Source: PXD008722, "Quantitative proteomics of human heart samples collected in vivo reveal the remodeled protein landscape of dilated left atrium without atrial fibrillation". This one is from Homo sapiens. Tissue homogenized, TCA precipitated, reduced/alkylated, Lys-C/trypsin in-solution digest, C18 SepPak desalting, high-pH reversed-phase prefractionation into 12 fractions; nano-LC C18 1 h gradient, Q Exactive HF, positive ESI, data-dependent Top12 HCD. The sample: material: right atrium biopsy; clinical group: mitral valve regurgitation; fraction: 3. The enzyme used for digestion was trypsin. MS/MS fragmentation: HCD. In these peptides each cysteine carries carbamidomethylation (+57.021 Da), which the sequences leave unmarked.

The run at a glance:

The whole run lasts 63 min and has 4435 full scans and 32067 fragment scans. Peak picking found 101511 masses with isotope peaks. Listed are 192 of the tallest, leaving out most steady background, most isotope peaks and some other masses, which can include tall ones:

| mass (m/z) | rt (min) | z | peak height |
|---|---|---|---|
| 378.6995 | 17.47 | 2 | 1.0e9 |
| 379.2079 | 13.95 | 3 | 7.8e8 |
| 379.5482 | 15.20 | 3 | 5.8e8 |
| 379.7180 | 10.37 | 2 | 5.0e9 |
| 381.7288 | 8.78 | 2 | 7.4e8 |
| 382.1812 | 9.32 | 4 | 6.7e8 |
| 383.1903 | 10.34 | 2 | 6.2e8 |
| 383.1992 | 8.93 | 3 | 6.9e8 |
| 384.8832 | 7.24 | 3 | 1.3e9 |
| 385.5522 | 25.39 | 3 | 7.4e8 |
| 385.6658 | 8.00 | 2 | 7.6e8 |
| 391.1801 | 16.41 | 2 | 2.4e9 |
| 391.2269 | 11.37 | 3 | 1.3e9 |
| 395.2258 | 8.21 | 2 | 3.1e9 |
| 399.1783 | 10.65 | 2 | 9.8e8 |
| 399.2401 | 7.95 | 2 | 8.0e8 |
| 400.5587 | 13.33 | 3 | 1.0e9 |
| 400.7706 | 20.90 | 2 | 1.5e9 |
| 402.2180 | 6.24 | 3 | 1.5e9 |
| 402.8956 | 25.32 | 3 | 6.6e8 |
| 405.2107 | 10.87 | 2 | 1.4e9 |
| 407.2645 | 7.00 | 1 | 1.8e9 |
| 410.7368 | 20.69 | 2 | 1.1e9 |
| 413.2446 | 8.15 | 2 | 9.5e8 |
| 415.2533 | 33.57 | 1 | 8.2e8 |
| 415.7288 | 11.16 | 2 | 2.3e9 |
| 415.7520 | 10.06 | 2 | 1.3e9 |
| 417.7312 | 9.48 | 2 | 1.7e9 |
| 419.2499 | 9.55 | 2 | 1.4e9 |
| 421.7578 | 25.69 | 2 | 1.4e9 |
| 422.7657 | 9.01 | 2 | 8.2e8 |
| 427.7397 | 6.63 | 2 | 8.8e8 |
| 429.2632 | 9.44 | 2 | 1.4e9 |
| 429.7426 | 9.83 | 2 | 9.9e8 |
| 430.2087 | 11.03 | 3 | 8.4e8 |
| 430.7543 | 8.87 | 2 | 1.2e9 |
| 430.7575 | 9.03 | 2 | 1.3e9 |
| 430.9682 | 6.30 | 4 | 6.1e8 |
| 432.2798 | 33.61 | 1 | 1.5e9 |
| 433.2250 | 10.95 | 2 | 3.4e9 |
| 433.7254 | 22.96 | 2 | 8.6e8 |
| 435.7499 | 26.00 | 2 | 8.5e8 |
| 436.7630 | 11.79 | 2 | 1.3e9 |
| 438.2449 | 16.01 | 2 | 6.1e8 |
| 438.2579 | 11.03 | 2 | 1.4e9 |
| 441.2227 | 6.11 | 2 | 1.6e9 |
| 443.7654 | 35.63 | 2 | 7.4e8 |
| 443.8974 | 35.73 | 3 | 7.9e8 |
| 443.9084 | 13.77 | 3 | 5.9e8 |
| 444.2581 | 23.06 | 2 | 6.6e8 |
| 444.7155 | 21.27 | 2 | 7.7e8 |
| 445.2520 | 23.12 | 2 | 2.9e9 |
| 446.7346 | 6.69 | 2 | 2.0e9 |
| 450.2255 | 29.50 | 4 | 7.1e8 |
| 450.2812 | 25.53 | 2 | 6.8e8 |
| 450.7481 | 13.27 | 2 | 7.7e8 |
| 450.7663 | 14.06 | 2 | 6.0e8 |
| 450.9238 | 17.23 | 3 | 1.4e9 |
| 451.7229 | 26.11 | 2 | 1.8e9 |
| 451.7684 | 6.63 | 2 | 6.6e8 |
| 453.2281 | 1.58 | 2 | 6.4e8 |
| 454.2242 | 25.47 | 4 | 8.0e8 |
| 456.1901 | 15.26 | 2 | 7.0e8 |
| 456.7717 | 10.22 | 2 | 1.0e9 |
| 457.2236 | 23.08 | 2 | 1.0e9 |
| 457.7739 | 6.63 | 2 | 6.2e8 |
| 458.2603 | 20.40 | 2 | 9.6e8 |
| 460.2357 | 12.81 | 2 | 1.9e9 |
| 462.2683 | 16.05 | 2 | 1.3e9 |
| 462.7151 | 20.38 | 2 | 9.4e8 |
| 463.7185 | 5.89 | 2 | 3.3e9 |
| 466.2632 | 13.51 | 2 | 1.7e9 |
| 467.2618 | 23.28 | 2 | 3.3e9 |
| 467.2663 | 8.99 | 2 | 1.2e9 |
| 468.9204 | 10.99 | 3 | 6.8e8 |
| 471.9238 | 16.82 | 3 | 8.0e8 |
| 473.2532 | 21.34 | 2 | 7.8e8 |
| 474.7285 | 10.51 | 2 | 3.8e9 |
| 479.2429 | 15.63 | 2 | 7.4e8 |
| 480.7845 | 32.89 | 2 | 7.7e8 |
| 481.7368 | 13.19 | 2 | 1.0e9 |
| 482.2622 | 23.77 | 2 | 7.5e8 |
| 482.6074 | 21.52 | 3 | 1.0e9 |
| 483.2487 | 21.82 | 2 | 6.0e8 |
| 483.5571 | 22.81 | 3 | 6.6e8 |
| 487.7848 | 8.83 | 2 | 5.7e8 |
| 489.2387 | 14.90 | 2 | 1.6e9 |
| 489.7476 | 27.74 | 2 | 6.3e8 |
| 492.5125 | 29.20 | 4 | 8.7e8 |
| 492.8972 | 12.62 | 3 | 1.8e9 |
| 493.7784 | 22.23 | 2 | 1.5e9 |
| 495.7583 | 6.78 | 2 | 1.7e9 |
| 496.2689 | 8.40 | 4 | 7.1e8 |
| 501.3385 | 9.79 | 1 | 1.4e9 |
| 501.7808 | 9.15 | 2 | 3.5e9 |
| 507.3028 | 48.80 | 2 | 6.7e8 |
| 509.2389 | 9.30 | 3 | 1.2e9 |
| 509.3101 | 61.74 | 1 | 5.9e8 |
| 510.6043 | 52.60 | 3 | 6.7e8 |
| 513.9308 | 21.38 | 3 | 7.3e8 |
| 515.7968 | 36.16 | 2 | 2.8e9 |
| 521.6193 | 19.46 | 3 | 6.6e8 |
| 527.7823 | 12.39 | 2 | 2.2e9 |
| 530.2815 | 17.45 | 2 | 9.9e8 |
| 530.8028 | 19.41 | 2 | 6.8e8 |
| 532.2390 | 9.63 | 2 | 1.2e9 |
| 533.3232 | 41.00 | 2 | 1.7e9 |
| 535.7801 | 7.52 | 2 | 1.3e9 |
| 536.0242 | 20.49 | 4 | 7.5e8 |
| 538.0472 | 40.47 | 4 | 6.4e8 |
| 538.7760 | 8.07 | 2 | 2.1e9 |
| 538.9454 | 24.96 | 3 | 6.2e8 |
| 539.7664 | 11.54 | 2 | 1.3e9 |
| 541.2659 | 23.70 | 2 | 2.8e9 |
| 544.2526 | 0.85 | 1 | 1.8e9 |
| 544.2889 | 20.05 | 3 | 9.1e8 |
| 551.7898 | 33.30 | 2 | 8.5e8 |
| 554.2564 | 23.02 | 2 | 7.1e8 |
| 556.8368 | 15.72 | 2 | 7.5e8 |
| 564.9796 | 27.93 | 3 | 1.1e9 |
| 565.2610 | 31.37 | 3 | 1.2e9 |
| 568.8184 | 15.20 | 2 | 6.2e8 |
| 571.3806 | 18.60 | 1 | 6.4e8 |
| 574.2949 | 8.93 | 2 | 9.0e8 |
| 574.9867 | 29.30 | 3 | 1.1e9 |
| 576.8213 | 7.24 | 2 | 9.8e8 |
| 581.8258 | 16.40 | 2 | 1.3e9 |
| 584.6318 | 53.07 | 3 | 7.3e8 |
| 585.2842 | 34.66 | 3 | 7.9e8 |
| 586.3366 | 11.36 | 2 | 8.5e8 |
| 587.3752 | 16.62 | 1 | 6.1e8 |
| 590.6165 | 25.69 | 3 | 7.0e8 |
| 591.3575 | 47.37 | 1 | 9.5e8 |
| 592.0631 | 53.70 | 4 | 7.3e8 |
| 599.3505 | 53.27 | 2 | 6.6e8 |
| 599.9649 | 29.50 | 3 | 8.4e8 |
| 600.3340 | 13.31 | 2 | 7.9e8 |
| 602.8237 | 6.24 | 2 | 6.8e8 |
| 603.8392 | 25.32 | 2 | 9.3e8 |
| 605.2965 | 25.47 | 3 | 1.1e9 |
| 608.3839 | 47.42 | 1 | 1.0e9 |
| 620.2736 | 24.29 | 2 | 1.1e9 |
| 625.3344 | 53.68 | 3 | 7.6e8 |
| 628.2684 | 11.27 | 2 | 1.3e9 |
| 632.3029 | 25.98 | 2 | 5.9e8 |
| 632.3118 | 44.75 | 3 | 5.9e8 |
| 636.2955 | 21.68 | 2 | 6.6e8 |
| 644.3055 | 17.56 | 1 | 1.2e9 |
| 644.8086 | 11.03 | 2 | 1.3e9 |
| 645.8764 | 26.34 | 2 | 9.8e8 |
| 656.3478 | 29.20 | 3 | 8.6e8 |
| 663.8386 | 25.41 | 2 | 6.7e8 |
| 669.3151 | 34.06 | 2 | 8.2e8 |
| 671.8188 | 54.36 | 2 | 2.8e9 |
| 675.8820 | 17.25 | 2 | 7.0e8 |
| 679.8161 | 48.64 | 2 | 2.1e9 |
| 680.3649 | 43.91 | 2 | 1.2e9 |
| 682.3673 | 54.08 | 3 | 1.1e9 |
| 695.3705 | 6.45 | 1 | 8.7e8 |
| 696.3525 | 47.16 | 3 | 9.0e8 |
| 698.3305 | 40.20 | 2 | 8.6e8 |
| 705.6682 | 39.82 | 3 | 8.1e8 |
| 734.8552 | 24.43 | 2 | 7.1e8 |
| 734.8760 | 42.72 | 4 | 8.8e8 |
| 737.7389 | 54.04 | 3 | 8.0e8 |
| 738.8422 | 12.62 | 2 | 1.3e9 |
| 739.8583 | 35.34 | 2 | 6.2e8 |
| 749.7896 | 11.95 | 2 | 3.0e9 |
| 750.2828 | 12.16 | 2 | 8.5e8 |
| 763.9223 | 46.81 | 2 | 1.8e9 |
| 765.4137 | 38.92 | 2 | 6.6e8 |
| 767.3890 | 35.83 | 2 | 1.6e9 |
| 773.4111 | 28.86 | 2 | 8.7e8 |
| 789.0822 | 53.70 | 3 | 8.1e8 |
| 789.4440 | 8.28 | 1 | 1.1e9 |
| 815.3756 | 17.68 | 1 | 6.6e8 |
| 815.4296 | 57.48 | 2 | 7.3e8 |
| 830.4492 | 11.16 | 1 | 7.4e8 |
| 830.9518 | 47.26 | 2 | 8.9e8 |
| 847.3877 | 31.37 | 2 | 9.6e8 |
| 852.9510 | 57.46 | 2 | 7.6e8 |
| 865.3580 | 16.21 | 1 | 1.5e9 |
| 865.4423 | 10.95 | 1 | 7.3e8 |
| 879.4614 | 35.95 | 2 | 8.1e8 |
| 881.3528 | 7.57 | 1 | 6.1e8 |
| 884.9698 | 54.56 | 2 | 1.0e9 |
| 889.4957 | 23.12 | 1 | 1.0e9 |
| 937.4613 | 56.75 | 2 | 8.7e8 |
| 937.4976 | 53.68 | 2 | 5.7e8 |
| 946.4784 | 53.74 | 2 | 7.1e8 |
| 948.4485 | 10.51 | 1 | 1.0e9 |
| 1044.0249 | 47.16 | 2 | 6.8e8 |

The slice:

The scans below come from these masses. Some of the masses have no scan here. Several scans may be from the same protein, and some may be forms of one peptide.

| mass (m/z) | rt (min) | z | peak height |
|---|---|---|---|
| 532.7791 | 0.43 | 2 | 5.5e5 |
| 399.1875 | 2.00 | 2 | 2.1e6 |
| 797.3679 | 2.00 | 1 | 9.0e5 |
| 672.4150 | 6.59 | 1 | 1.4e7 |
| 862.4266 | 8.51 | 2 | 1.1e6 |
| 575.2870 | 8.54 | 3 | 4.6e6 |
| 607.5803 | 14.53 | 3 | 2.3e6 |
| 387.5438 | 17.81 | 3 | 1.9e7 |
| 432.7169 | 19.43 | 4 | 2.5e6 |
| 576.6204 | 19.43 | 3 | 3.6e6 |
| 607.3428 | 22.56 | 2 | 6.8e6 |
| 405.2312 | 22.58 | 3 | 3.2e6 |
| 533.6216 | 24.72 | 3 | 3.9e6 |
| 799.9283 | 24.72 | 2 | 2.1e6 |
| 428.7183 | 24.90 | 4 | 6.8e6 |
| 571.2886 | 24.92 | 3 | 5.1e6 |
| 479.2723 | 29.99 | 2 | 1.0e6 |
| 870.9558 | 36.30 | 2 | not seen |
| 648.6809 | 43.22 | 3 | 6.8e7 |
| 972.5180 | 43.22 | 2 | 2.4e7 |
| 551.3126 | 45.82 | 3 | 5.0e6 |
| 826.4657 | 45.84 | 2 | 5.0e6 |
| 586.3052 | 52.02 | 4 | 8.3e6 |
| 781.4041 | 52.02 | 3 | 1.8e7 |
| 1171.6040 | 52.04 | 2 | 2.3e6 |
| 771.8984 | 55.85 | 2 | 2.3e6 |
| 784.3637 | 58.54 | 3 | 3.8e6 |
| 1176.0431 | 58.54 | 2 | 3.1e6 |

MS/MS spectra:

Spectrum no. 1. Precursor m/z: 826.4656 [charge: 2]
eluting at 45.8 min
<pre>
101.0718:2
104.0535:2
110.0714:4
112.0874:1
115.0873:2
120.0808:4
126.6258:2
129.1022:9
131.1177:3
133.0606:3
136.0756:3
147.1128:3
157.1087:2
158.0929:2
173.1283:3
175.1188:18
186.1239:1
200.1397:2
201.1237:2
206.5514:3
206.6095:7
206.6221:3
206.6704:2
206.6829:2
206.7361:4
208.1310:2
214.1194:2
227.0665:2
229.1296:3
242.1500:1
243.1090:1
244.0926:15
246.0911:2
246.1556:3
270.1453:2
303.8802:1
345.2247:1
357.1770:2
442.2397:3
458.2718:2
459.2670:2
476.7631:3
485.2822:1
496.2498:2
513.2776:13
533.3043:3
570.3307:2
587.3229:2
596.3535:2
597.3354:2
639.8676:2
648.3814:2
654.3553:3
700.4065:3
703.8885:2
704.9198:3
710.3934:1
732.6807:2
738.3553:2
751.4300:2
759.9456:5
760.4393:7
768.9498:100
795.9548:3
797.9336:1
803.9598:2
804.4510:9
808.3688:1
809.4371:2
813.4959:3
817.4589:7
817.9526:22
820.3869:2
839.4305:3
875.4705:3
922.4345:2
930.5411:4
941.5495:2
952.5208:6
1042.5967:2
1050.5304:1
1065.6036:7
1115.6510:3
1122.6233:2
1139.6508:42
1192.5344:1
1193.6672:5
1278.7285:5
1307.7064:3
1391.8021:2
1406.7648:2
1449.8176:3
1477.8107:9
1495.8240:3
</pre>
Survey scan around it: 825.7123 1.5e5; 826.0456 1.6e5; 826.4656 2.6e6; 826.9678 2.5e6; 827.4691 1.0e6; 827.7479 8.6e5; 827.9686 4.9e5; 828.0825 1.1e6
Candidates:
#1 DQLRPTQLLQNVAR, 99%
From: Myoferlin (MYOF, Q9NZM1)
Assigned peaks: {"y1 +R": 175.1188, "y2 +A": 246.1556, "y3 +V": 345.2247, "y4 +N": 459.2670, "y5 +Q": 587.3229, "y6 +L": 700.4065, "y7 +L": 813.4959, "y8 +Q": 941.5495, "y9 +T": 1042.5967, "y10 +P": 1139.6508, "y10^2+": 570.3307, "y11^2+ +R": 648.3814, "y12^2+ +L": 704.9198, "y13^2+ +Q": 768.9498, "b2 +DQ": 244.0926, "b3 +L": 357.1770, "b4 +R": 513.2776, "b7 +PTQ": 839.4305, "b8 +L": 952.5208, "b8^2+": 476.7631, "b9 +L": 1065.6036, "b9^2+": 533.3043, "b10 +Q": 1193.6672, "b10^2+": 597.3354, "b11 +N": 1307.7064, "b11^2+": 654.3553, "b12 +V": 1406.7648, "b12^2+": 703.8885, "b13 +A": 1477.8107, "y1-H2O": 157.1087, "y1-NH3": 158.0929, "y2-NH3": 229.1296, "y4-NH3": 442.2397, "y10-NH3": 1122.6233, "y11-NH3": 1278.7285, "y11-NH3^2+": 639.8676, "y12-NH3": 1391.8021, "y13-H2O^2+": 759.9456, "y13-NH3^2+": 760.4393, "b2-NH3": 227.0665, "b4-NH3": 496.2498, "a4": 485.2822, "a13": 1449.8176, "precursor-H2O^2+": 817.4589, "precursor-NH3^2+": 817.9526, "internal NV-CO": 186.1239, "internal NV": 214.1194, "internal QL": 242.1500, "internal QN": 243.1090, "Q immonium": 101.0718, "R-NH3 immonium": 112.0874}

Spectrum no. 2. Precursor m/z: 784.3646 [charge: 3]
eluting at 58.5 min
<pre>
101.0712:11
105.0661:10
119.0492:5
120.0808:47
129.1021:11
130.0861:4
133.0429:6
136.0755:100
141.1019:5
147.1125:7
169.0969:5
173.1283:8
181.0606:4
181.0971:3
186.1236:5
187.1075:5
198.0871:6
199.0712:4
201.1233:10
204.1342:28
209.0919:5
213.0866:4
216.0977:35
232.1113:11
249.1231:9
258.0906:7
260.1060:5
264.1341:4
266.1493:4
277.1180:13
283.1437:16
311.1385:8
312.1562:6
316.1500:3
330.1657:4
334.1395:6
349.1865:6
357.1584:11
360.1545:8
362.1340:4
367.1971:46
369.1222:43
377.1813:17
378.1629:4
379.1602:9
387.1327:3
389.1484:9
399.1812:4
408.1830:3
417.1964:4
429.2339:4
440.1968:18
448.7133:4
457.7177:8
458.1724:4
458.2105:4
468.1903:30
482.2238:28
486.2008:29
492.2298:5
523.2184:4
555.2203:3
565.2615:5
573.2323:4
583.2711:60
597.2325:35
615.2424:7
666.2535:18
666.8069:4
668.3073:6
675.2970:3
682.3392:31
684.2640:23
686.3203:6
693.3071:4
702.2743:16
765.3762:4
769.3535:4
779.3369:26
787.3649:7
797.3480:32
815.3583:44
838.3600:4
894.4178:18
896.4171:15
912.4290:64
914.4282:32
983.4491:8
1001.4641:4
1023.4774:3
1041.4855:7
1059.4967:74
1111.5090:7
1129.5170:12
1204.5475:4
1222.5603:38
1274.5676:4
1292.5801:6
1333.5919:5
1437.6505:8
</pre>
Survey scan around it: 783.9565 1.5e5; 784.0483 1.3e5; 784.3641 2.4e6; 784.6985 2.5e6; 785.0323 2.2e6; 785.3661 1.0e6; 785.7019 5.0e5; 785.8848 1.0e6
Candidates:
#1 EPCVESLVSQYFQ(deam)TVTDYGK, 99%
From: Apolipoprotein A-II (APOA2, P02652)
Assigned peaks: {"y1 +K": 147.1125, "y2 +G": 204.1342, "y3 +Y": 367.1971, "y4 +D": 482.2238, "y5 +T": 583.2711, "y6 +V": 682.3392, "y8 +Q(deam)T": 912.4290, "y9 +F": 1059.4967, "y10 +Y": 1222.5603, "y12 +SQ": 1437.6505, "y19^2+": 1111.5090, "b3 +EPC": 387.1327, "b4 +V": 486.2008, "b5 +E": 615.2424, "b6 +S": 702.2743, "b7 +L": 815.3583, "b8 +V": 914.4282, "b9 +S": 1001.4641, "b10 +Q": 1129.5170, "b11 +Y": 1292.5801, "y1-H2O": 129.1021, "y1-NH3": 130.0861, "y2-H2O": 186.1236, "y2-NH3": 187.1075, "y3-H2O": 349.1865, "y5-H2O": 565.2615, "y7-H2O": 765.3762, "y8-H2O": 894.4178, "y9-H2O": 1041.4855, "y10-H2O": 1204.5475, "y11-NH3": 1333.5919, "y11-H2O^2+": 666.8069, "b2-H2O": 209.0919, "b3-H2O": 369.1222, "b4-H2O": 468.1903, "b5-H2O": 597.2325, "b6-H2O": 684.2640, "b7-H2O": 797.3480, "b8-H2O": 896.4171, "b9-H2O": 983.4491, "b11-H2O": 1274.5676, "a7": 787.3649, "internal SL-CO": 173.1283, "internal SQ-H2O": 198.0871, "internal SL": 201.1233, "internal SQ": 216.0977, "internal CV-CO": 232.1113, "internal FQ(deam)-CO": 249.1231, "internal PC": 258.0906, "internal CV": 260.1060, "internal FQ(deam)": 277.1180, "internal YF-CO": 283.1437, "internal YF": 311.1385, "internal ESL-H2O": 312.1562, "internal VES": 316.1500, "internal ESL": 330.1657, "internal PCV": 357.1584, "internal FQ(deam)T-H2O": 360.1545, "internal FQ(deam)T": 378.1629, "internal SQY": 379.1602, "internal CVE": 389.1484, "internal TVTD": 417.1964, "internal VESL": 429.2339, "internal PCVES": 573.2323, "internal PCVESL": 686.3203, "Q immonium": 101.0712, "F immonium": 120.0808, "C(cam) immonium": 133.0429, "Y immonium": 136.0755}

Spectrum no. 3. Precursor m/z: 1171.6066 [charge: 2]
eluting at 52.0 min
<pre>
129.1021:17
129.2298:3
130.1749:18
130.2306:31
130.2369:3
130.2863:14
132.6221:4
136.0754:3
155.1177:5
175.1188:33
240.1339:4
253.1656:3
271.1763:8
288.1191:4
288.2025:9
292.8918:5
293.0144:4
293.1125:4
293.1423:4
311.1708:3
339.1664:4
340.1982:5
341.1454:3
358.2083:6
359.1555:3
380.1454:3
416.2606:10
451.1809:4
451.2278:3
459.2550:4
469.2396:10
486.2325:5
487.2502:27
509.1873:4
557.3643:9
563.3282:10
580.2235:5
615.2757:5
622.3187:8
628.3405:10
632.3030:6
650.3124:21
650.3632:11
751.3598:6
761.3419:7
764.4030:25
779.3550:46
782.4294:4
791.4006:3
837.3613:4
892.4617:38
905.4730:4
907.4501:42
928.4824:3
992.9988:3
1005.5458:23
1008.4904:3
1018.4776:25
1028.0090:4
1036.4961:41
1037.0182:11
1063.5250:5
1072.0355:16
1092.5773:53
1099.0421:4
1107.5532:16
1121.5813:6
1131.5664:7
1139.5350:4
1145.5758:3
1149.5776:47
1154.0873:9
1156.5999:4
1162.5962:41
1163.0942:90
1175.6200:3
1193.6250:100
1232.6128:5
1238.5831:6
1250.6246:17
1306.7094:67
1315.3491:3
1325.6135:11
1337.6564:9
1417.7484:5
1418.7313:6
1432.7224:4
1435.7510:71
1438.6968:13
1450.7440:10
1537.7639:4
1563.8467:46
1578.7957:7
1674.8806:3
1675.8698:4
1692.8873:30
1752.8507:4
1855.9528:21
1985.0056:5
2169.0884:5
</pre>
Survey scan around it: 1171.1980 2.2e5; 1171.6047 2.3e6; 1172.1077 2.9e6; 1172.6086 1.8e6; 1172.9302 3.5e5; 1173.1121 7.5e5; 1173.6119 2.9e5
Candidates:
#1 KAASEYEKEITSLQNSFQLR, 99%
From: Sarcolemmal membrane-associated protein (SLMAP, Q14BN4)
Assigned peaks: {"y1 +R": 175.1188, "y2 +L": 288.2025, "y3 +Q": 416.2606, "y4 +F": 563.3282, "y5 +S": 650.3632, "y6 +N": 764.4030, "y7 +Q": 892.4617, "y8 +L": 1005.5458, "y9 +S": 1092.5773, "y10 +T": 1193.6250, "y11 +I": 1306.7094, "y12 +E": 1435.7510, "y13 +K": 1563.8467, "y13^2+": 782.4294, "y14 +E": 1692.8873, "y15 +Y": 1855.9528, "y15^2+": 928.4824, "y16 +E": 1985.0056, "y16^2+": 992.9988, "y18^2+ +AS": 1072.0355, "y19^2+ +A": 1107.5532, "b3 +KAA": 271.1763, "b4 +S": 358.2083, "b5 +E": 487.2502, "b6 +Y": 650.3124, "b7 +E": 779.3550, "b8 +K": 907.4501, "b9 +E": 1036.4961, "b10 +I": 1149.5776, "b11 +T": 1250.6246, "b12 +S": 1337.6564, "b13 +L": 1450.7440, "b14 +Q": 1578.7957, "b18^2+": 1028.0090, "y10-H2O": 1175.6200, "y12-H2O": 1417.7484, "y12-NH3": 1418.7313, "y14-H2O": 1674.8806, "y14-NH3": 1675.8698, "y18-NH3^2+": 1063.5250, "y19-NH3^2+": 1099.0421, "b3-H2O": 253.1656, "b4-H2O": 340.1982, "b5-H2O": 469.2396, "b6-H2O": 632.3030, "b7-H2O": 761.3419, "b9-H2O": 1018.4776, "b10-H2O": 1131.5664, "b11-H2O": 1232.6128, "b13-H2O": 1432.7224, "a5": 459.2550, "a6": 622.3187, "a7": 751.3598, "a10": 1121.5813, "precursor-H2O^2+": 1162.5962, "precursor-NH3^2+": 1163.0942, "internal ASE": 288.1191, "internal EY": 293.1125, "internal AASE": 359.1555, "internal SEY": 380.1454, "internal ASEY": 451.1809, "internal SEYE": 509.1873, "Y immonium": 136.0754}

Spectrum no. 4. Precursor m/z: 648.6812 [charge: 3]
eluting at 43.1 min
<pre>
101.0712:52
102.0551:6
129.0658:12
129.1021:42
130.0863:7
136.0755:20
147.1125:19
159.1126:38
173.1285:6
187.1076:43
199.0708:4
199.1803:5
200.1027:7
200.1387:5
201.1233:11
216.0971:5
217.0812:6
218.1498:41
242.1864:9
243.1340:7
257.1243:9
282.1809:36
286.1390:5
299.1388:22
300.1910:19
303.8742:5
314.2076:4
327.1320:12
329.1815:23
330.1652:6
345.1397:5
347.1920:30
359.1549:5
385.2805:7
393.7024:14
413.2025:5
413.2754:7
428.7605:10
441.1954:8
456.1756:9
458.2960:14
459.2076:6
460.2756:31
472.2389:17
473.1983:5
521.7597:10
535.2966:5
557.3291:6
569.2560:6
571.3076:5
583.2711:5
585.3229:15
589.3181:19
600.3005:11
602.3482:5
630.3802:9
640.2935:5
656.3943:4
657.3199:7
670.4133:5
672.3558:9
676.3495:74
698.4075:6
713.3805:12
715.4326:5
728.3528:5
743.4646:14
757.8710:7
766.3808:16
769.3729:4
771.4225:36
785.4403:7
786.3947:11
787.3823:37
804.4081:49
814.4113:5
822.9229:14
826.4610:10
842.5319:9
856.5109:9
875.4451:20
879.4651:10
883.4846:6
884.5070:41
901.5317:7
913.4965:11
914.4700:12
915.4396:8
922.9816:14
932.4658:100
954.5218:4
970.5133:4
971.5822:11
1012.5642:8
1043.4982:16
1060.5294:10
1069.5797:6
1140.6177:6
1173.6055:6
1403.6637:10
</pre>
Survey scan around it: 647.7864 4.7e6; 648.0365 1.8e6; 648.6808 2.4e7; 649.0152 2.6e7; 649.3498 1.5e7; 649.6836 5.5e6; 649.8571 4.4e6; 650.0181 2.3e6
Candidates:
#1 VSLLKDDLQGAQSEIEAK, 99%
From: Sarcolemmal membrane-associated protein (SLMAP, Q14BN4)
Assigned peaks: {"y1 +K": 147.1125, "y2 +A": 218.1498, "y3 +E": 347.1920, "y4 +I": 460.2756, "y5 +E": 589.3181, "y6 +S": 676.3495, "y7 +Q": 804.4081, "y8 +A": 875.4451, "y9 +G": 932.4658, "y10 +Q": 1060.5294, "y11 +L": 1173.6055, "y13 +DD": 1403.6637, "y14^2+ +K": 766.3808, "y15^2+ +L": 822.9229, "y16^2+ +L": 879.4651, "y17^2+ +S": 922.9816, "b2 +VS": 187.1076, "b3 +L": 300.1910, "b4 +L": 413.2754, "b6 +KD": 656.3943, "b7 +D": 771.4225, "b8 +L": 884.5070, "b9 +Q": 1012.5642, "b10 +G": 1069.5797, "b10^2+": 535.2966, "b11 +A": 1140.6177, "y1-H2O": 129.1021, "y1-NH3": 130.0863, "y2-H2O": 200.1387, "y2-NH3": 201.1233, "y3-H2O": 329.1815, "y3-NH3": 330.1652, "y5-H2O": 571.3076, "y7-H2O": 786.3947, "y7-NH3": 787.3823, "y7-H2O^2+": 393.7024, "y9-NH3": 915.4396, "y10-NH3": 1043.4982, "y10-H2O^2+": 521.7597, "y14-NH3^2+": 757.8710, "y15-NH3^2+": 814.4113, "b3-H2O": 282.1809, "a2": 159.1126, "a4": 385.2805, "a8": 856.5109, "internal GA": 129.0658, "internal SE-H2O": 199.0708, "internal AQ": 200.1027, "internal QS": 216.0971, "internal SE": 217.0812, "internal LK": 242.1864, "internal EI": 243.1340, "internal QGA": 257.1243, "internal SLL": 314.2076, "internal QSE": 345.1397, "internal KDD": 359.1549, "internal SEIE": 459.2076, "internal LKDD": 472.2389, "Q immonium": 101.0712, "E immonium": 102.0551}
Probable co-eluting peptide: YYEVLTAPITK, charge 2, m/z 649.36; its peaks: b2 327.1320, b3 456.1756, y4 458.2960, y6 630.3802, y7 743.4646, b6 769.3729, y8 842.5319

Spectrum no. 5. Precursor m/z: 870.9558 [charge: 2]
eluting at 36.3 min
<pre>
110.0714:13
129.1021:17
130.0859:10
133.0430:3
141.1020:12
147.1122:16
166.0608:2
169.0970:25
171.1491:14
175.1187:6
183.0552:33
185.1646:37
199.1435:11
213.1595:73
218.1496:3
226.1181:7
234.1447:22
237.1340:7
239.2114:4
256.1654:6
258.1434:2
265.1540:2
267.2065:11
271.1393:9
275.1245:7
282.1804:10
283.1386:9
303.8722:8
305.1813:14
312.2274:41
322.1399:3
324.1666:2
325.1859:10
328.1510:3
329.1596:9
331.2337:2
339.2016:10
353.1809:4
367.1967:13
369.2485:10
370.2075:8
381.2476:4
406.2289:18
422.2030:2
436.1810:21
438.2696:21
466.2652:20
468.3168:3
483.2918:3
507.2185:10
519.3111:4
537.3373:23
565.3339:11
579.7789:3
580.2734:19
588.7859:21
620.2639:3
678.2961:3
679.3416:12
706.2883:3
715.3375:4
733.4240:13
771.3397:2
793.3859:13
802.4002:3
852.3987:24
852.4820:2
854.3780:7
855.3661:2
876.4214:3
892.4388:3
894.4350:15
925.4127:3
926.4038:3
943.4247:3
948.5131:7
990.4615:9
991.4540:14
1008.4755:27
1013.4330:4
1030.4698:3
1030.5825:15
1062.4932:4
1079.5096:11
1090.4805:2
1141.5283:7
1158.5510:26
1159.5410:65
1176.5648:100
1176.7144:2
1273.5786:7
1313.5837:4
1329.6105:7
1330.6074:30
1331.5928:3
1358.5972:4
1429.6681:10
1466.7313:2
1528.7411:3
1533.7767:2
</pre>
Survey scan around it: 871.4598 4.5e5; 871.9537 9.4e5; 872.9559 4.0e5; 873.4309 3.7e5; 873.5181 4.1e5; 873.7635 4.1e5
Candidates: no confident match

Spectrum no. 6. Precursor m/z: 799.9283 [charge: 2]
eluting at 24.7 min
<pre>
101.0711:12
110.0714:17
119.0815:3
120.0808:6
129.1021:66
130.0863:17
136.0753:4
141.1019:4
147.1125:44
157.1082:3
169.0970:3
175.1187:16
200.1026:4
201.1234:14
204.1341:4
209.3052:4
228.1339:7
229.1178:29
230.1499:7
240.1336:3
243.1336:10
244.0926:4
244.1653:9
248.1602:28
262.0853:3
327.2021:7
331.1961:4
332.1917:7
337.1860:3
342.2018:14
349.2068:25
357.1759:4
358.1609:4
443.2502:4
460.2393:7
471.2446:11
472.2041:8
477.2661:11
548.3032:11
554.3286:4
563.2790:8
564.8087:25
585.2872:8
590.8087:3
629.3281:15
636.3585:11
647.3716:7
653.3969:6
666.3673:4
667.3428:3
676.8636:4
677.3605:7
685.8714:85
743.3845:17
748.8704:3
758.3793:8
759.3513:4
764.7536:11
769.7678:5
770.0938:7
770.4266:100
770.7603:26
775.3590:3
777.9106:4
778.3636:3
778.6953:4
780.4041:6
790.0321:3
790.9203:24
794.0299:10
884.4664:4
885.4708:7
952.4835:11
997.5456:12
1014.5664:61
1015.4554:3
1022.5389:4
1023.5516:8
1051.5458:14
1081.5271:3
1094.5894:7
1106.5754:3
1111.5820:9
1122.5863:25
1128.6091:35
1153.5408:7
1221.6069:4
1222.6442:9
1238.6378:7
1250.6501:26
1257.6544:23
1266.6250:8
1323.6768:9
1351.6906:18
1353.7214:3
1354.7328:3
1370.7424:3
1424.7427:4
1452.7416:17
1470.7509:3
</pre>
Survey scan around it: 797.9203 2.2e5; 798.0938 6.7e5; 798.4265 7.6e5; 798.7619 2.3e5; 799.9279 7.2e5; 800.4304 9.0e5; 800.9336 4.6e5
Candidates:
#1 IDIENPNRVAQTTK, 99%
From: 28 kDa heat- and acid-stable phosphoprotein (PDAP1, Q13442)
Assigned peaks: {"y1 +K": 147.1125, "y2 +T": 248.1602, "y3 +T": 349.2068, "y4 +Q": 477.2661, "y5 +A": 548.3032, "y6 +V": 647.3716, "y9 +PNR": 1014.5664, "y10 +N": 1128.6091, "y10^2+": 564.8087, "y11 +E": 1257.6544, "y11^2+": 629.3281, "y12 +I": 1370.7424, "y12^2+": 685.8714, "y13^2+ +D": 743.3845, "b2 +ID": 229.1178, "b3 +I": 342.2018, "b4 +E": 471.2446, "b5 +N": 585.2872, "b8 +PNR": 952.4835, "b9 +V": 1051.5458, "b10 +A": 1122.5863, "b11 +Q": 1250.6501, "b12 +T": 1351.6906, "b13 +T": 1452.7416, "y1-H2O": 129.1021, "y1-NH3": 130.0863, "y2-H2O": 230.1499, "y3-H2O": 331.1961, "y4-NH3": 460.2393, "y9-NH3": 997.5456, "y10-NH3": 1111.5820, "y12-NH3": 1353.7214, "y12-H2O^2+": 676.8636, "y12-NH3^2+": 677.3605, "b12-H2O^2+": 667.3428, "a2": 201.1234, "a4": 443.2502, "a9": 1023.5516, "a10": 1094.5894, "a11": 1222.6442, "a13": 1424.7427, "precursor-H2O^2+": 790.9203, "internal AQ": 200.1026, "internal IE": 243.1336, "internal EN": 244.0926, "internal IEN": 357.1759, "internal DIE": 358.1609, "internal DIEN": 472.2041, "internal PNRVAQ": 666.3673, "Q immonium": 101.0711, "y12-NH3 iso1": 1354.7328}

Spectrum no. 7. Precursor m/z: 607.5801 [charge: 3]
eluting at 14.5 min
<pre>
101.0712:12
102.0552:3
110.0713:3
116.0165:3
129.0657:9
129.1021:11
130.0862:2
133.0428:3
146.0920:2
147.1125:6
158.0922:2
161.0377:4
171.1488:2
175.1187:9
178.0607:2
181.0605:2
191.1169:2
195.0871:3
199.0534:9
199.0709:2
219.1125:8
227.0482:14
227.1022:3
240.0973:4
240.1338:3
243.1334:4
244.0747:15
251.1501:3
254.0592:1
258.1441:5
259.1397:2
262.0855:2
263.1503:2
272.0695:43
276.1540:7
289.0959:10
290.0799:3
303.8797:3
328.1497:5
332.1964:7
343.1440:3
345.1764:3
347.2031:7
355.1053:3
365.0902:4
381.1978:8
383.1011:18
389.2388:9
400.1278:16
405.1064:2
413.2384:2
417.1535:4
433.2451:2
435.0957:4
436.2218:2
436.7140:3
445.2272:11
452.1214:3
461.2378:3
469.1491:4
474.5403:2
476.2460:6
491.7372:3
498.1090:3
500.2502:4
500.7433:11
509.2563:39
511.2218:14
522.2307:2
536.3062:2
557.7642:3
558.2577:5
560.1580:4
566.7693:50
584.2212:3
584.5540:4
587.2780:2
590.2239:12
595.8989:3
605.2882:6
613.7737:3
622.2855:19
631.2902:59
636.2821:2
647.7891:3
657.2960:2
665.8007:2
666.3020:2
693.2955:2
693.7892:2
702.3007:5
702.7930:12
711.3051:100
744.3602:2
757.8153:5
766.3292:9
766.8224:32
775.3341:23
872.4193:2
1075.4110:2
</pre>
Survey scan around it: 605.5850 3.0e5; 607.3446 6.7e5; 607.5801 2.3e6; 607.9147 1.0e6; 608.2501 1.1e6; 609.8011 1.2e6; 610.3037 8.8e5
Candidates: none found

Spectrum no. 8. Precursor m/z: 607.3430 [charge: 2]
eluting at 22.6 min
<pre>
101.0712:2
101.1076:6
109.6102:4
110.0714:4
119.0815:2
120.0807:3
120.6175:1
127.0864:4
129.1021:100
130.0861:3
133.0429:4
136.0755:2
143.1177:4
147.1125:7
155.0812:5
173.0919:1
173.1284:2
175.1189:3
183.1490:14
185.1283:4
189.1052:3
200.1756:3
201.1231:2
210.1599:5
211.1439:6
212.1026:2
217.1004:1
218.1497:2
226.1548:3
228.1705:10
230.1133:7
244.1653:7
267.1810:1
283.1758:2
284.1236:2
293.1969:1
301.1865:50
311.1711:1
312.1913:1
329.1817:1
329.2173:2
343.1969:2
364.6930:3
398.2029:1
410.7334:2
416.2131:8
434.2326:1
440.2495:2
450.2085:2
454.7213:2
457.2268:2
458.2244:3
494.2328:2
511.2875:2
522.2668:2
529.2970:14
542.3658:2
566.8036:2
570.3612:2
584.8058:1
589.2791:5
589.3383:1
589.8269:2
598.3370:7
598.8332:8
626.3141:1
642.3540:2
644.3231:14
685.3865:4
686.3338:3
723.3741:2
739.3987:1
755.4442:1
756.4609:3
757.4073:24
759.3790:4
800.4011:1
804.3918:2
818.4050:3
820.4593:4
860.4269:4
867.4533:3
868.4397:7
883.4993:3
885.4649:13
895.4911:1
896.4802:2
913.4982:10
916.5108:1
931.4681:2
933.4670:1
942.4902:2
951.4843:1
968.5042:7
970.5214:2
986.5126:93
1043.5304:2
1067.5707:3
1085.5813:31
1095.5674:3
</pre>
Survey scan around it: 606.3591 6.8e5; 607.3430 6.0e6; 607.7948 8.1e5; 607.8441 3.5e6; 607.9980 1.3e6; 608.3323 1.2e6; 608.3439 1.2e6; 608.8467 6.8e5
Candidates:
#1 KVTQLDLDGPK, 99%
From: 28 kDa heat- and acid-stable phosphoprotein (PDAP1, Q13442)
Assigned peaks: {"y1 +K": 147.1125, "y2 +P": 244.1653, "y3 +G": 301.1865, "y4 +D": 416.2131, "y5 +L": 529.2970, "y6 +D": 644.3231, "y7 +L": 757.4073, "y8 +Q": 885.4649, "y9 +T": 986.5126, "y10 +V": 1085.5813, "b2 +KV": 228.1705, "b3 +T": 329.2173, "b5 +QL": 570.3612, "b6 +D": 685.3865, "b6^2+": 343.1969, "b8 +LD": 913.4982, "b9 +G": 970.5214, "b10 +P": 1067.5707, "y1-H2O": 129.1021, "y1-NH3": 130.0861, "y2-H2O": 226.1548, "y3-H2O": 283.1758, "y4-H2O": 398.2029, "y5-H2O": 511.2875, "y6-H2O": 626.3141, "y7-H2O": 739.3987, "y8-H2O": 867.4533, "y8-NH3": 868.4397, "y8-H2O^2+": 434.2326, "y9-H2O": 968.5042, "b2-H2O": 210.1599, "b2-NH3": 211.1439, "b3-NH3": 312.1913, "b4-NH3": 440.2495, "b8-H2O": 895.4911, "a1": 101.1076, "a2": 200.1756, "a5": 542.3658, "precursor-H2O^2+": 598.3370, "precursor-NH3^2+": 598.8332, "internal GP-CO": 127.0864, "internal GP": 155.0812, "internal VT-CO": 173.1284, "internal VT": 201.1231, "internal TQ-H2O": 212.1026, "internal TQ": 230.1133, "internal VTQ-H2O": 311.1711, "internal VTQ": 329.1817, "internal LDLD": 457.2268, "internal TQLD": 458.2244, "Q immonium": 101.0712}

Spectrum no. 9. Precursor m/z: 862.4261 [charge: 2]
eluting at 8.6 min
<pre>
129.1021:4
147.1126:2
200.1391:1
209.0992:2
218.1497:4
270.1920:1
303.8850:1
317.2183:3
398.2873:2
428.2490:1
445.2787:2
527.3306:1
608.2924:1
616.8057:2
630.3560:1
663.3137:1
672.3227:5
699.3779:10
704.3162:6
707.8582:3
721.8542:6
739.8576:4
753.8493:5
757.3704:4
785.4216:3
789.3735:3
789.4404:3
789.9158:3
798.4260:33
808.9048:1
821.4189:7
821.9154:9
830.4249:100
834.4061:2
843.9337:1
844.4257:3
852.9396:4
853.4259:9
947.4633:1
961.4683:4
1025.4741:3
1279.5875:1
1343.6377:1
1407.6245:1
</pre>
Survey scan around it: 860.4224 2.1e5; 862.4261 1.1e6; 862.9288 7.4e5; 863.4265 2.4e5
Candidates:
#1 RLKEGDTM(ox)M(ox)GQQVAK, 99%
From: Prostaglandin reductase 1 (PTGR1, Q14914)
Assigned peaks: {"y1 +K": 147.1126, "y2 +A": 218.1497, "y3 +V": 317.2183, "y4 +Q": 445.2787, "y6 +GQ": 630.3560, "y9 +TM(ox)M(ox)": 1025.4741, "b2 +RL": 270.1920, "b3 +K": 398.2873, "b4 +E": 527.3306, "b6 +GD": 699.3779, "b8 +TM(ox)": 947.4633, "b11 +M(ox)GQ": 1279.5875, "b12 +Q": 1407.6245, "b12^2+": 704.3162, "b13^2+ +V": 753.8493, "b14^2+ +A": 789.3735, "y1-H2O": 129.1021, "y2-H2O": 200.1391, "y4-NH3": 428.2490, "b12-CH4SO": 1343.6377, "precursor-CH4SO^2+": 830.4249, "precursor-H2O^2+": 853.4259}

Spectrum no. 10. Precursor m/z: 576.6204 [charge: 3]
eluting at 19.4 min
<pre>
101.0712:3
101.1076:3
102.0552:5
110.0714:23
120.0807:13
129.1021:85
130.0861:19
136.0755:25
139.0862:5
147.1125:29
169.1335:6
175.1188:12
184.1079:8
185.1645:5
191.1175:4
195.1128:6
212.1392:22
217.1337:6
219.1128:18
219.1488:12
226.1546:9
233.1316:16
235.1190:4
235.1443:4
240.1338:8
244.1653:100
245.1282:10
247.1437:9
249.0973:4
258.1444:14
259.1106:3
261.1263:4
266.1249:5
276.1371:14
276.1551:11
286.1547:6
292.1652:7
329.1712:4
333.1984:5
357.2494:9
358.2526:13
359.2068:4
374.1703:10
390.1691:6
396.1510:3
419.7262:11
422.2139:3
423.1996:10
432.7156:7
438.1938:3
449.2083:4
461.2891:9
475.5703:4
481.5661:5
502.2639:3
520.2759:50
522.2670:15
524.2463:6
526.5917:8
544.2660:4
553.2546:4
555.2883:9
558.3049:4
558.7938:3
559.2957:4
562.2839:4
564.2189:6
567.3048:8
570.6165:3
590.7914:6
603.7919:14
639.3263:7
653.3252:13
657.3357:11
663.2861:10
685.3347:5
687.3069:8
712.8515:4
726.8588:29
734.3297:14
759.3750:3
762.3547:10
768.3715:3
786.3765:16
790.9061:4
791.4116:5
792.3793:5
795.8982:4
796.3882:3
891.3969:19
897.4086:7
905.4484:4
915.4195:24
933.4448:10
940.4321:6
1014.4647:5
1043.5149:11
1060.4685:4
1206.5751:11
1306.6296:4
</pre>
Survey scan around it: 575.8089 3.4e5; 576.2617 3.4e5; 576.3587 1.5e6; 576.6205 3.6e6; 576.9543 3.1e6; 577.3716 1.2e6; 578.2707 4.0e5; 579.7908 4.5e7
Candidates:
#1 M(ox)KFVYKEEHPFEK, 99%
From: Gamma-aminobutyric acid receptor-associated protein (GABARAP, O95166)
Assigned peaks: {"y1 +K": 147.1125, "y2 +E": 276.1551, "y4 +PF": 520.2759, "y5 +H": 657.3357, "y5^2+": 329.1712, "y6 +E": 786.3765, "y7 +E": 915.4195, "y8 +K": 1043.5149, "y9 +Y": 1206.5751, "y9^2+": 603.7919, "y12^2+ +KFV": 790.9061, "b2 +M(ox)K": 276.1371, "b5 +FVY": 685.3347, "y1-H2O": 129.1021, "y1-NH3": 130.0861, "y2-H2O": 258.1444, "y4-H2O": 502.2639, "y5-H2O": 639.3263, "y6-H2O": 768.3715, "y7-H2O": 897.4086, "y7-H2O^2+": 449.2083, "b2-CH4SO": 212.1392, "b2-NH3": 259.1106, "b3-CH4SO": 359.2068, "precursor-CH4SO^3+": 555.2883, "precursor-H2O^3+": 570.6165, "internal PFE": 374.1703, "internal EEH": 396.1510, "internal KEEH": 524.2463, "K immonium": 101.1076, "E immonium": 102.0552, "H immonium": 110.0714, "F immonium": 120.0807, "Y immonium": 136.0755, "y12^2+ iso1": 791.4116}

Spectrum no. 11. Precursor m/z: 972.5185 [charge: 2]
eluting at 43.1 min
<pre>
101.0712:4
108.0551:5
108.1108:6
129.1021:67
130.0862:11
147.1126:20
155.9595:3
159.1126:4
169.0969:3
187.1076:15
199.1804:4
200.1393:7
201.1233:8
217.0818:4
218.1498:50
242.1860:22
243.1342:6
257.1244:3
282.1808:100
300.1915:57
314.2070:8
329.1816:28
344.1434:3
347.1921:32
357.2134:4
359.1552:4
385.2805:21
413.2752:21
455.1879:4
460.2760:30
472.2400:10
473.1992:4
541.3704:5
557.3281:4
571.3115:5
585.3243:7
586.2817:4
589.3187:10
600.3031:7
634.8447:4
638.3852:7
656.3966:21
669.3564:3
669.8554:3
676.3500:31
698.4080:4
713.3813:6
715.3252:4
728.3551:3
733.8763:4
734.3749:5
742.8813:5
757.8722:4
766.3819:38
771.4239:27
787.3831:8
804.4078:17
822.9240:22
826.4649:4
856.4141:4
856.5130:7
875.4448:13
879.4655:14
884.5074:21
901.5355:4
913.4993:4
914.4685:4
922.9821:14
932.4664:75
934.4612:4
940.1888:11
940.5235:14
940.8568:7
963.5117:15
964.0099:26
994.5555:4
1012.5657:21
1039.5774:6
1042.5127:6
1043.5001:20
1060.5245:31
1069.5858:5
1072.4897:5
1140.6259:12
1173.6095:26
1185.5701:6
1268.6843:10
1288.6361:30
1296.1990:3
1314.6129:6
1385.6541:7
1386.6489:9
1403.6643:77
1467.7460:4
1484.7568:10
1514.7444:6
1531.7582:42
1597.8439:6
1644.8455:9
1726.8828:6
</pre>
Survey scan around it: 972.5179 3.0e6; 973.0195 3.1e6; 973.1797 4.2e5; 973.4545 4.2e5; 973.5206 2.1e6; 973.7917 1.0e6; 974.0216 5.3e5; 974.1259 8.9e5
The same neutral mass as scan 4, in a different charge state and at about the same time. The peaks in common include that scan's y9, y10, y11, y13, y14^2+, y15^2+, y16^2+ and y17^2+.
Candidates:
#1 VSLLKDDLQGAQSEIEAK, 99%
From: Sarcolemmal membrane-associated protein (SLMAP, Q14BN4)
Assigned peaks: {"y1 +K": 147.1126, "y2 +A": 218.1498, "y3 +E": 347.1921, "y4 +I": 460.2760, "y5 +E": 589.3187, "y6 +S": 676.3500, "y7 +Q": 804.4078, "y8 +A": 875.4448, "y9 +G": 932.4664, "y10 +Q": 1060.5245, "y11 +L": 1173.6095, "y12 +D": 1288.6361, "y13 +D": 1403.6643, "y14 +K": 1531.7582, "y14^2+": 766.3819, "y15 +L": 1644.8455, "y15^2+": 822.9240, "y16^2+ +L": 879.4655, "y17^2+ +S": 922.9821, "b2 +VS": 187.1076, "b3 +L": 300.1915, "b4 +L": 413.2752, "b5 +K": 541.3704, "b6 +D": 656.3966, "b7 +D": 771.4239, "b8 +L": 884.5074, "b9 +Q": 1012.5657, "b10 +G": 1069.5858, "b11 +A": 1140.6259, "b12 +Q": 1268.6843, "b12^2+": 634.8447, "b14 +SE": 1484.7568, "b14^2+": 742.8813, "b15 +I": 1597.8439, "b16 +E": 1726.8828, "y1-H2O": 129.1021, "y1-NH3": 130.0862, "y2-H2O": 200.1393, "y2-NH3": 201.1233, "y3-H2O": 329.1816, "y5-H2O": 571.3115, "y7-NH3": 787.3831, "y10-H2O": 1042.5127, "y10-NH3": 1043.5001, "y13-H2O": 1385.6541, "y14-NH3": 1514.7444, "y14-NH3^2+": 757.8722, "b2-H2O": 169.0969, "b3-H2O": 282.1808, "b6-H2O": 638.3852, "b9-H2O": 994.5555, "b13-H2O^2+": 669.3564, "b14-H2O^2+": 733.8763, "b14-NH3^2+": 734.3749, "a2": 159.1126, "a4": 385.2805, "a8": 856.5130, "precursor-H2O^2+": 963.5117, "precursor-NH3^2+": 964.0099, "internal SE": 217.0818, "internal LK": 242.1860, "internal EI": 243.1342, "internal QGA": 257.1244, "internal SLL": 314.2070, "internal DDL": 344.1434, "internal LKD": 357.2134, "internal KDD": 359.1552, "internal LKDD": 472.2400, "Q immonium": 101.0712, "b13-H2O^2+ iso1": 669.8554, "y13-H2O iso1": 1386.6489}

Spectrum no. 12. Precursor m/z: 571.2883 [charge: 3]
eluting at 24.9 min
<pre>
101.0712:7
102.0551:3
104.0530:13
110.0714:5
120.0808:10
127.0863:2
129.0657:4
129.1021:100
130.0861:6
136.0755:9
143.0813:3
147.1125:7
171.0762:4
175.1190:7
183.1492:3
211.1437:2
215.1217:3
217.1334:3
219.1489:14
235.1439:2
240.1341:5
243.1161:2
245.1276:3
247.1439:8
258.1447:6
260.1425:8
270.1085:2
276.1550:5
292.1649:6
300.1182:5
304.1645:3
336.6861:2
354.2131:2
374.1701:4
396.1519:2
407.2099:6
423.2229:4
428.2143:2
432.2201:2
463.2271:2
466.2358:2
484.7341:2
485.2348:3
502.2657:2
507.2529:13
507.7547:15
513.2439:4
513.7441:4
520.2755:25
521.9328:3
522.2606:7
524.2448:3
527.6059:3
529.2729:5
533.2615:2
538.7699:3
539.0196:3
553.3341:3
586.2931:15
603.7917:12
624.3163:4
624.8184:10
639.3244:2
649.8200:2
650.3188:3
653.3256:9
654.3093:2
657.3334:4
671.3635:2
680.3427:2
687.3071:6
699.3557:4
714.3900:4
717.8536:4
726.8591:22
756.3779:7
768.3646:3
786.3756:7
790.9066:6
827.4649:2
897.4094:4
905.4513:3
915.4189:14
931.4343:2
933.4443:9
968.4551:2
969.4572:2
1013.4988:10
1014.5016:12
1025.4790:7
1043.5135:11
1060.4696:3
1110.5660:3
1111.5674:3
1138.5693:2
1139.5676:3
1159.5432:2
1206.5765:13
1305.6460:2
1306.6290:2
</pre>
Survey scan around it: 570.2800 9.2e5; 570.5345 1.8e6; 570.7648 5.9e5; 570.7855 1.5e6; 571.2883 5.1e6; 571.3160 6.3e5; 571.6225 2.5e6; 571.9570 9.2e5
Against scan 10, this peptide measures about 16.00 Da lighter. The peaks in common include scan 10's y4, y5, y6, y7, y8, y9, y9^2+ and y12^2+. Shifted by that mass: scan 10's b2 to 260.1425.
Candidates:
#1 MKFVYKEEHPFEK, 99%
From: Gamma-aminobutyric acid receptor-associated protein (GABARAP, O95166)
Assigned peaks: {"y1 +K": 147.1125, "y2 +E": 276.1550, "y3 +F": 423.2229, "y4 +P": 520.2755, "y5 +H": 657.3334, "y6 +E": 786.3756, "y7 +E": 915.4189, "y8 +K": 1043.5135, "y8^2+": 522.2606, "y9 +Y": 1206.5765, "y9^2+": 603.7917, "y10 +V": 1305.6460, "y10^2+": 653.3256, "y11^2+ +F": 726.8591, "y12^2+ +K": 790.9066, "y12^3+": 527.6059, "b2 +MK": 260.1425, "b3 +F": 407.2099, "y1-H2O": 129.1021, "y1-NH3": 130.0861, "y2-H2O": 258.1447, "y4-H2O": 502.2657, "y5-H2O": 639.3244, "y6-H2O": 768.3646, "y7-H2O": 897.4094, "y8-NH3^2+": 513.7441, "y11-H2O^2+": 717.8536, "b2-NH3": 243.1161, "b4-NH3^2+": 245.1276, "internal PFE": 374.1701, "internal EEH": 396.1519, "internal KEEH": 524.2448, "E immonium": 102.0551, "M immonium": 104.0530, "H immonium": 110.0714, "F immonium": 120.0808, "Y immonium": 136.0755}

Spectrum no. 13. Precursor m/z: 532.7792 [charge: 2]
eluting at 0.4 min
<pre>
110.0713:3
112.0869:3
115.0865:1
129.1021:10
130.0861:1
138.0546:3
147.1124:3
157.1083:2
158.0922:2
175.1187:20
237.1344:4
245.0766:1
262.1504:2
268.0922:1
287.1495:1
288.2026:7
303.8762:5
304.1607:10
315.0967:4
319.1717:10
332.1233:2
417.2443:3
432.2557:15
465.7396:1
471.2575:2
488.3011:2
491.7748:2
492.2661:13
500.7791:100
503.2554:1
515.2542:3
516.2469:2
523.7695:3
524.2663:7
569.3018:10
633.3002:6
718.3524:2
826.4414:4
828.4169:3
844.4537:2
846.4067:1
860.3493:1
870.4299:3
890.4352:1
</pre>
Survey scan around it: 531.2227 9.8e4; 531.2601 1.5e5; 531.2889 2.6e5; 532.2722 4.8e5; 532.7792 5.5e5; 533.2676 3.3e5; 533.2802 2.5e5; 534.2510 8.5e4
Candidates:
#1 RM(ox)LTDKER, 90%
From: Lamin-B1 (LMNB1, P20700)
Assigned peaks: {"y1 +R": 175.1187, "y2 +E": 304.1607, "y3 +K": 432.2557, "b5": 633.3002, "b7 +KE": 890.4352, "y1-H2O": 157.1083, "y1-NH3": 158.0922, "y7-CH4SO": 844.4537, "b5-CH4SO": 569.3018, "b7-CH4SO": 826.4414, "precursor-CH4SO^2+": 500.7791, "precursor-H2O^2+": 523.7695, "precursor-NH3^2+": 524.2663, "R-NH3 immonium": 112.0869}

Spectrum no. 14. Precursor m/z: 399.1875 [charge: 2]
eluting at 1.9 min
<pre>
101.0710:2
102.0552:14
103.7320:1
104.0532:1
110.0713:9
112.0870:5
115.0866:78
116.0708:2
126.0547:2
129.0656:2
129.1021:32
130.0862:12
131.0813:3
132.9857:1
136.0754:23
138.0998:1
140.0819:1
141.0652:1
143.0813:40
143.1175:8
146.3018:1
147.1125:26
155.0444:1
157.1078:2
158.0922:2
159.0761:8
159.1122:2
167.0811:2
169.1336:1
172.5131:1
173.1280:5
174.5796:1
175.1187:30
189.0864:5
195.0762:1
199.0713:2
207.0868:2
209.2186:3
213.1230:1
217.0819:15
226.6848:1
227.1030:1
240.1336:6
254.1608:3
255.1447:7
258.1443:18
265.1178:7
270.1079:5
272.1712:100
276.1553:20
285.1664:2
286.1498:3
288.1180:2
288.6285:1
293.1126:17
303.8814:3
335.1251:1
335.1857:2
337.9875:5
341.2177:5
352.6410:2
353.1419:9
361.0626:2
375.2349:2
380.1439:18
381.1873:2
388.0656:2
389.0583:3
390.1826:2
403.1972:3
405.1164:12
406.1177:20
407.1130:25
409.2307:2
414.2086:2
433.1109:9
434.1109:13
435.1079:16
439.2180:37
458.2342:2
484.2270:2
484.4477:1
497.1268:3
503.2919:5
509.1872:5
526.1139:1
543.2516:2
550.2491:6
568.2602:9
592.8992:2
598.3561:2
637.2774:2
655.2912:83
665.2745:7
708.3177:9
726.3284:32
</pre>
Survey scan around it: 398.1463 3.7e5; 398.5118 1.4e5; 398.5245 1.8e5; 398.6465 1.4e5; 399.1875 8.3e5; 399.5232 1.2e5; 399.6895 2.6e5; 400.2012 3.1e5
Candidates:
#1 AASEYEK, 99%
From: Sarcolemmal membrane-associated protein (SLMAP, Q14BN4)
Assigned peaks: {"y1 +K": 147.1125, "y2 +E": 276.1553, "y3 +Y": 439.2180, "y4 +E": 568.2602, "y5 +S": 655.2912, "y6 +A": 726.3284, "b2 +AA": 143.0813, "y1-H2O": 129.1021, "y1-NH3": 130.0862, "y2-H2O": 258.1443, "y4-H2O": 550.2491, "y5-H2O": 637.2774, "y6-H2O": 708.3177, "a2": 115.0866, "precursor-H2O^2+": 390.1826, "internal AS-CO": 131.0813, "internal AS-H2O": 141.0652, "internal AS": 159.0761, "internal SE-CO": 189.0864, "internal SE-H2O": 199.0713, "internal SE": 217.0819, "internal EY-CO": 265.1178, "internal ASE-H2O": 270.1079, "internal ASE": 288.1180, "internal EY": 293.1126, "internal SEY": 380.1439, "internal SEYE": 509.1872, "E immonium": 102.0552, "Y immonium": 136.0754}

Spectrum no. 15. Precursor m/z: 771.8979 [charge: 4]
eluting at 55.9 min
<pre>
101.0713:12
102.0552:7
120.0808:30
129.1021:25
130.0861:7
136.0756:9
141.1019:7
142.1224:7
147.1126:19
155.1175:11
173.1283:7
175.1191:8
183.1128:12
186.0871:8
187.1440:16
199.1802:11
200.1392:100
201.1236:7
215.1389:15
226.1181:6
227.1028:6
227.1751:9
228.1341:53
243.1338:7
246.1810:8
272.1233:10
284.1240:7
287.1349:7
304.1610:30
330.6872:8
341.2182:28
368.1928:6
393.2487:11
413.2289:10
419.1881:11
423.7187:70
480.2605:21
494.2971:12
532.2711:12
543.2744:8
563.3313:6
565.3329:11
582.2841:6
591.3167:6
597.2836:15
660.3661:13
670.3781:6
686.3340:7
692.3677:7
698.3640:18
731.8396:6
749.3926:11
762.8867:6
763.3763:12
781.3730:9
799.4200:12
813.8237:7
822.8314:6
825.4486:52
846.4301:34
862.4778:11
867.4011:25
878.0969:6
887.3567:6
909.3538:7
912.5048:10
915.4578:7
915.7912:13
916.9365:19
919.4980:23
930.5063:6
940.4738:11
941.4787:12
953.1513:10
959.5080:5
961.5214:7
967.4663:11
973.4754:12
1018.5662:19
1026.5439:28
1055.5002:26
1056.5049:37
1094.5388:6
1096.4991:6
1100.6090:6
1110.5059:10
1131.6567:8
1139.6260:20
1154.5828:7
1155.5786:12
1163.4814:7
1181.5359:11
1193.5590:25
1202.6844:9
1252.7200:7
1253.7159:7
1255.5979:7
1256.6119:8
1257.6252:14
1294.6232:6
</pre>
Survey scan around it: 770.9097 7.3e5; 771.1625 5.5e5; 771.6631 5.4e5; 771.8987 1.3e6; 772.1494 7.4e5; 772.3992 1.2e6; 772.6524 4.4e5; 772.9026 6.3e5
Candidates: no peptide assigned

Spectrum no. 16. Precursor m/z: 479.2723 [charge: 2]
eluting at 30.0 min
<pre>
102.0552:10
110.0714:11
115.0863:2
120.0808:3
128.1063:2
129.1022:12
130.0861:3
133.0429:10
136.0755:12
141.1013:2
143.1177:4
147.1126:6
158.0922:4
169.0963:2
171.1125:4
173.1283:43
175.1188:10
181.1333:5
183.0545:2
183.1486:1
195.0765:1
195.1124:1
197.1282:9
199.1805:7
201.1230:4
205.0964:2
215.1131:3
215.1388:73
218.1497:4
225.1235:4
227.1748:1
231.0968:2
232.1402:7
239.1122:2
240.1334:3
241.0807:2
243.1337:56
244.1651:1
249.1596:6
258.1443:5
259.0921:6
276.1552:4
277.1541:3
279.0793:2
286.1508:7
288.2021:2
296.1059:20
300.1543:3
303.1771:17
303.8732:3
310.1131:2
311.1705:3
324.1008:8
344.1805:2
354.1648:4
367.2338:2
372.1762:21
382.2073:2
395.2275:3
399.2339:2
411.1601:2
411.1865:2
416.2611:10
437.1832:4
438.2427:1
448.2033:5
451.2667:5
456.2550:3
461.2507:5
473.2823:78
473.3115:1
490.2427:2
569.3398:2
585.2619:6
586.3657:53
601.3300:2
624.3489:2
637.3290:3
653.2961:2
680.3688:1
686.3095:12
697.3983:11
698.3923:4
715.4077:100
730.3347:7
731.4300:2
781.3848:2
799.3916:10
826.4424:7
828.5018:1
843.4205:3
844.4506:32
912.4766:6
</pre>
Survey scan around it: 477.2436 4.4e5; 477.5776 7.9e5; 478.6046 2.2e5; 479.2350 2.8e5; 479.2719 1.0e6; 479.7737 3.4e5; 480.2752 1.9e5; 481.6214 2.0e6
Candidates:
#1 LEELGLAGR, 99%
From: Protein deacetylase HDAC6 (HDAC6, Q9UBN7)
Assigned peaks: {"y1 +R": 175.1188, "y2 +G": 232.1402, "y3 +A": 303.1771, "y4 +L": 416.2611, "y5 +G": 473.2823, "y6 +L": 586.3657, "y7 +E": 715.4077, "y8 +E": 844.4506, "b2 +LE": 243.1337, "b3 +E": 372.1762, "y1-NH3": 158.0922, "y2-NH3": 215.1131, "y3-NH3": 286.1508, "y4-NH3": 399.2339, "y5-NH3": 456.2550, "y6-NH3": 569.3398, "y7-H2O": 697.3983, "y8-H2O": 826.4424, "b2-H2O": 225.1235, "b3-H2O": 354.1648, "a2": 215.1388, "a3": 344.1805, "internal LG-CO": 143.1177, "internal LG": 171.1125, "internal EE-CO": 231.0968, "internal EE-H2O": 241.0807, "internal EE": 259.0921, "internal ELG": 300.1543, "E immonium": 102.0552}

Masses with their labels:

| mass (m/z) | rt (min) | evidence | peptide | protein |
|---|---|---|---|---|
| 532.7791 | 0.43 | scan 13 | RM(ox)LTDKER | LMNB1 |
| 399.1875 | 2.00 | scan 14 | AASEYEK | SLMAP |
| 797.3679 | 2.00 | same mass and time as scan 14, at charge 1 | AASEYEK | SLMAP |
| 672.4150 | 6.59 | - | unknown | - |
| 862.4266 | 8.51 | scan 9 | RLKEGDTM(ox)M(ox)GQQVAK | PTGR1 |
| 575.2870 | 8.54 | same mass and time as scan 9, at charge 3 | RLKEGDTM(ox)M(ox)GQQVAK | PTGR1 |
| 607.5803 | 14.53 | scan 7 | unknown | - |
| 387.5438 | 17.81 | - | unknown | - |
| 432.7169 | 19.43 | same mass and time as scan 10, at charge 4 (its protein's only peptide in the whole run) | M(ox)KFVYKEEHPFEK | GABARAP (rests on one peptide) |
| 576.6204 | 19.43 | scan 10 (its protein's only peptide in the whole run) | M(ox)KFVYKEEHPFEK | GABARAP (rests on one peptide) |
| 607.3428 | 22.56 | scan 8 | KVTQLDLDGPK | PDAP1 |
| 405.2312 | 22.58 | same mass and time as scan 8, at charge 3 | KVTQLDLDGPK | PDAP1 |
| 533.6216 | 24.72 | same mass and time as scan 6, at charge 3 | IDIENPNRVAQTTK | PDAP1 |
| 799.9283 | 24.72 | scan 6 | IDIENPNRVAQTTK | PDAP1 |
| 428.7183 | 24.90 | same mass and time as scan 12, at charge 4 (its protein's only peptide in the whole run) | MKFVYKEEHPFEK | GABARAP (rests on one peptide) |
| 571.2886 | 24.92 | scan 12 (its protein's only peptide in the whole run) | MKFVYKEEHPFEK | GABARAP (rests on one peptide) |
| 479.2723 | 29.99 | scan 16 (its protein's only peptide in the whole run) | LEELGLAGR | HDAC6 (rests on one peptide) |
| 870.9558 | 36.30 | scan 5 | unknown | - |
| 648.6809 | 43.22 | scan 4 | VSLLKDDLQGAQSEIEAK | SLMAP |
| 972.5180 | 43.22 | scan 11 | VSLLKDDLQGAQSEIEAK | SLMAP |
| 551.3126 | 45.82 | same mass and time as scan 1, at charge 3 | DQLRPTQLLQNVAR | MYOF |
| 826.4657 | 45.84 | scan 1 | DQLRPTQLLQNVAR | MYOF |
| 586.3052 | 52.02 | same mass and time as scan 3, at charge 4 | KAASEYEKEITSLQNSFQLR | SLMAP |
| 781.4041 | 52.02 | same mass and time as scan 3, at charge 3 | KAASEYEKEITSLQNSFQLR | SLMAP |
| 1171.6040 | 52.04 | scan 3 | KAASEYEKEITSLQNSFQLR | SLMAP |
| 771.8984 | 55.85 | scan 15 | unknown | - |
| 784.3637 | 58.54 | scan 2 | EPCVESLVSQYFQ(deam)TVTDYGK | APOA2 |
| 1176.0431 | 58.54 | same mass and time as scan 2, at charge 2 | EPCVESLVSQYFQ(deam)TVTDYGK | APOA2 |

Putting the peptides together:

- Scans 3, 4, 11 and 14: 3 peptides of Sarcolemmal membrane-associated protein (SLMAP, Q14BN4). These scans cover residues 479-496 and 621-640 of its 828 residues.
- Scans 6 and 8: 2 peptides of 28 kDa heat- and acid-stable phosphoprotein (PDAP1, Q13442). These scans cover residues 81-105 of its 181 residues.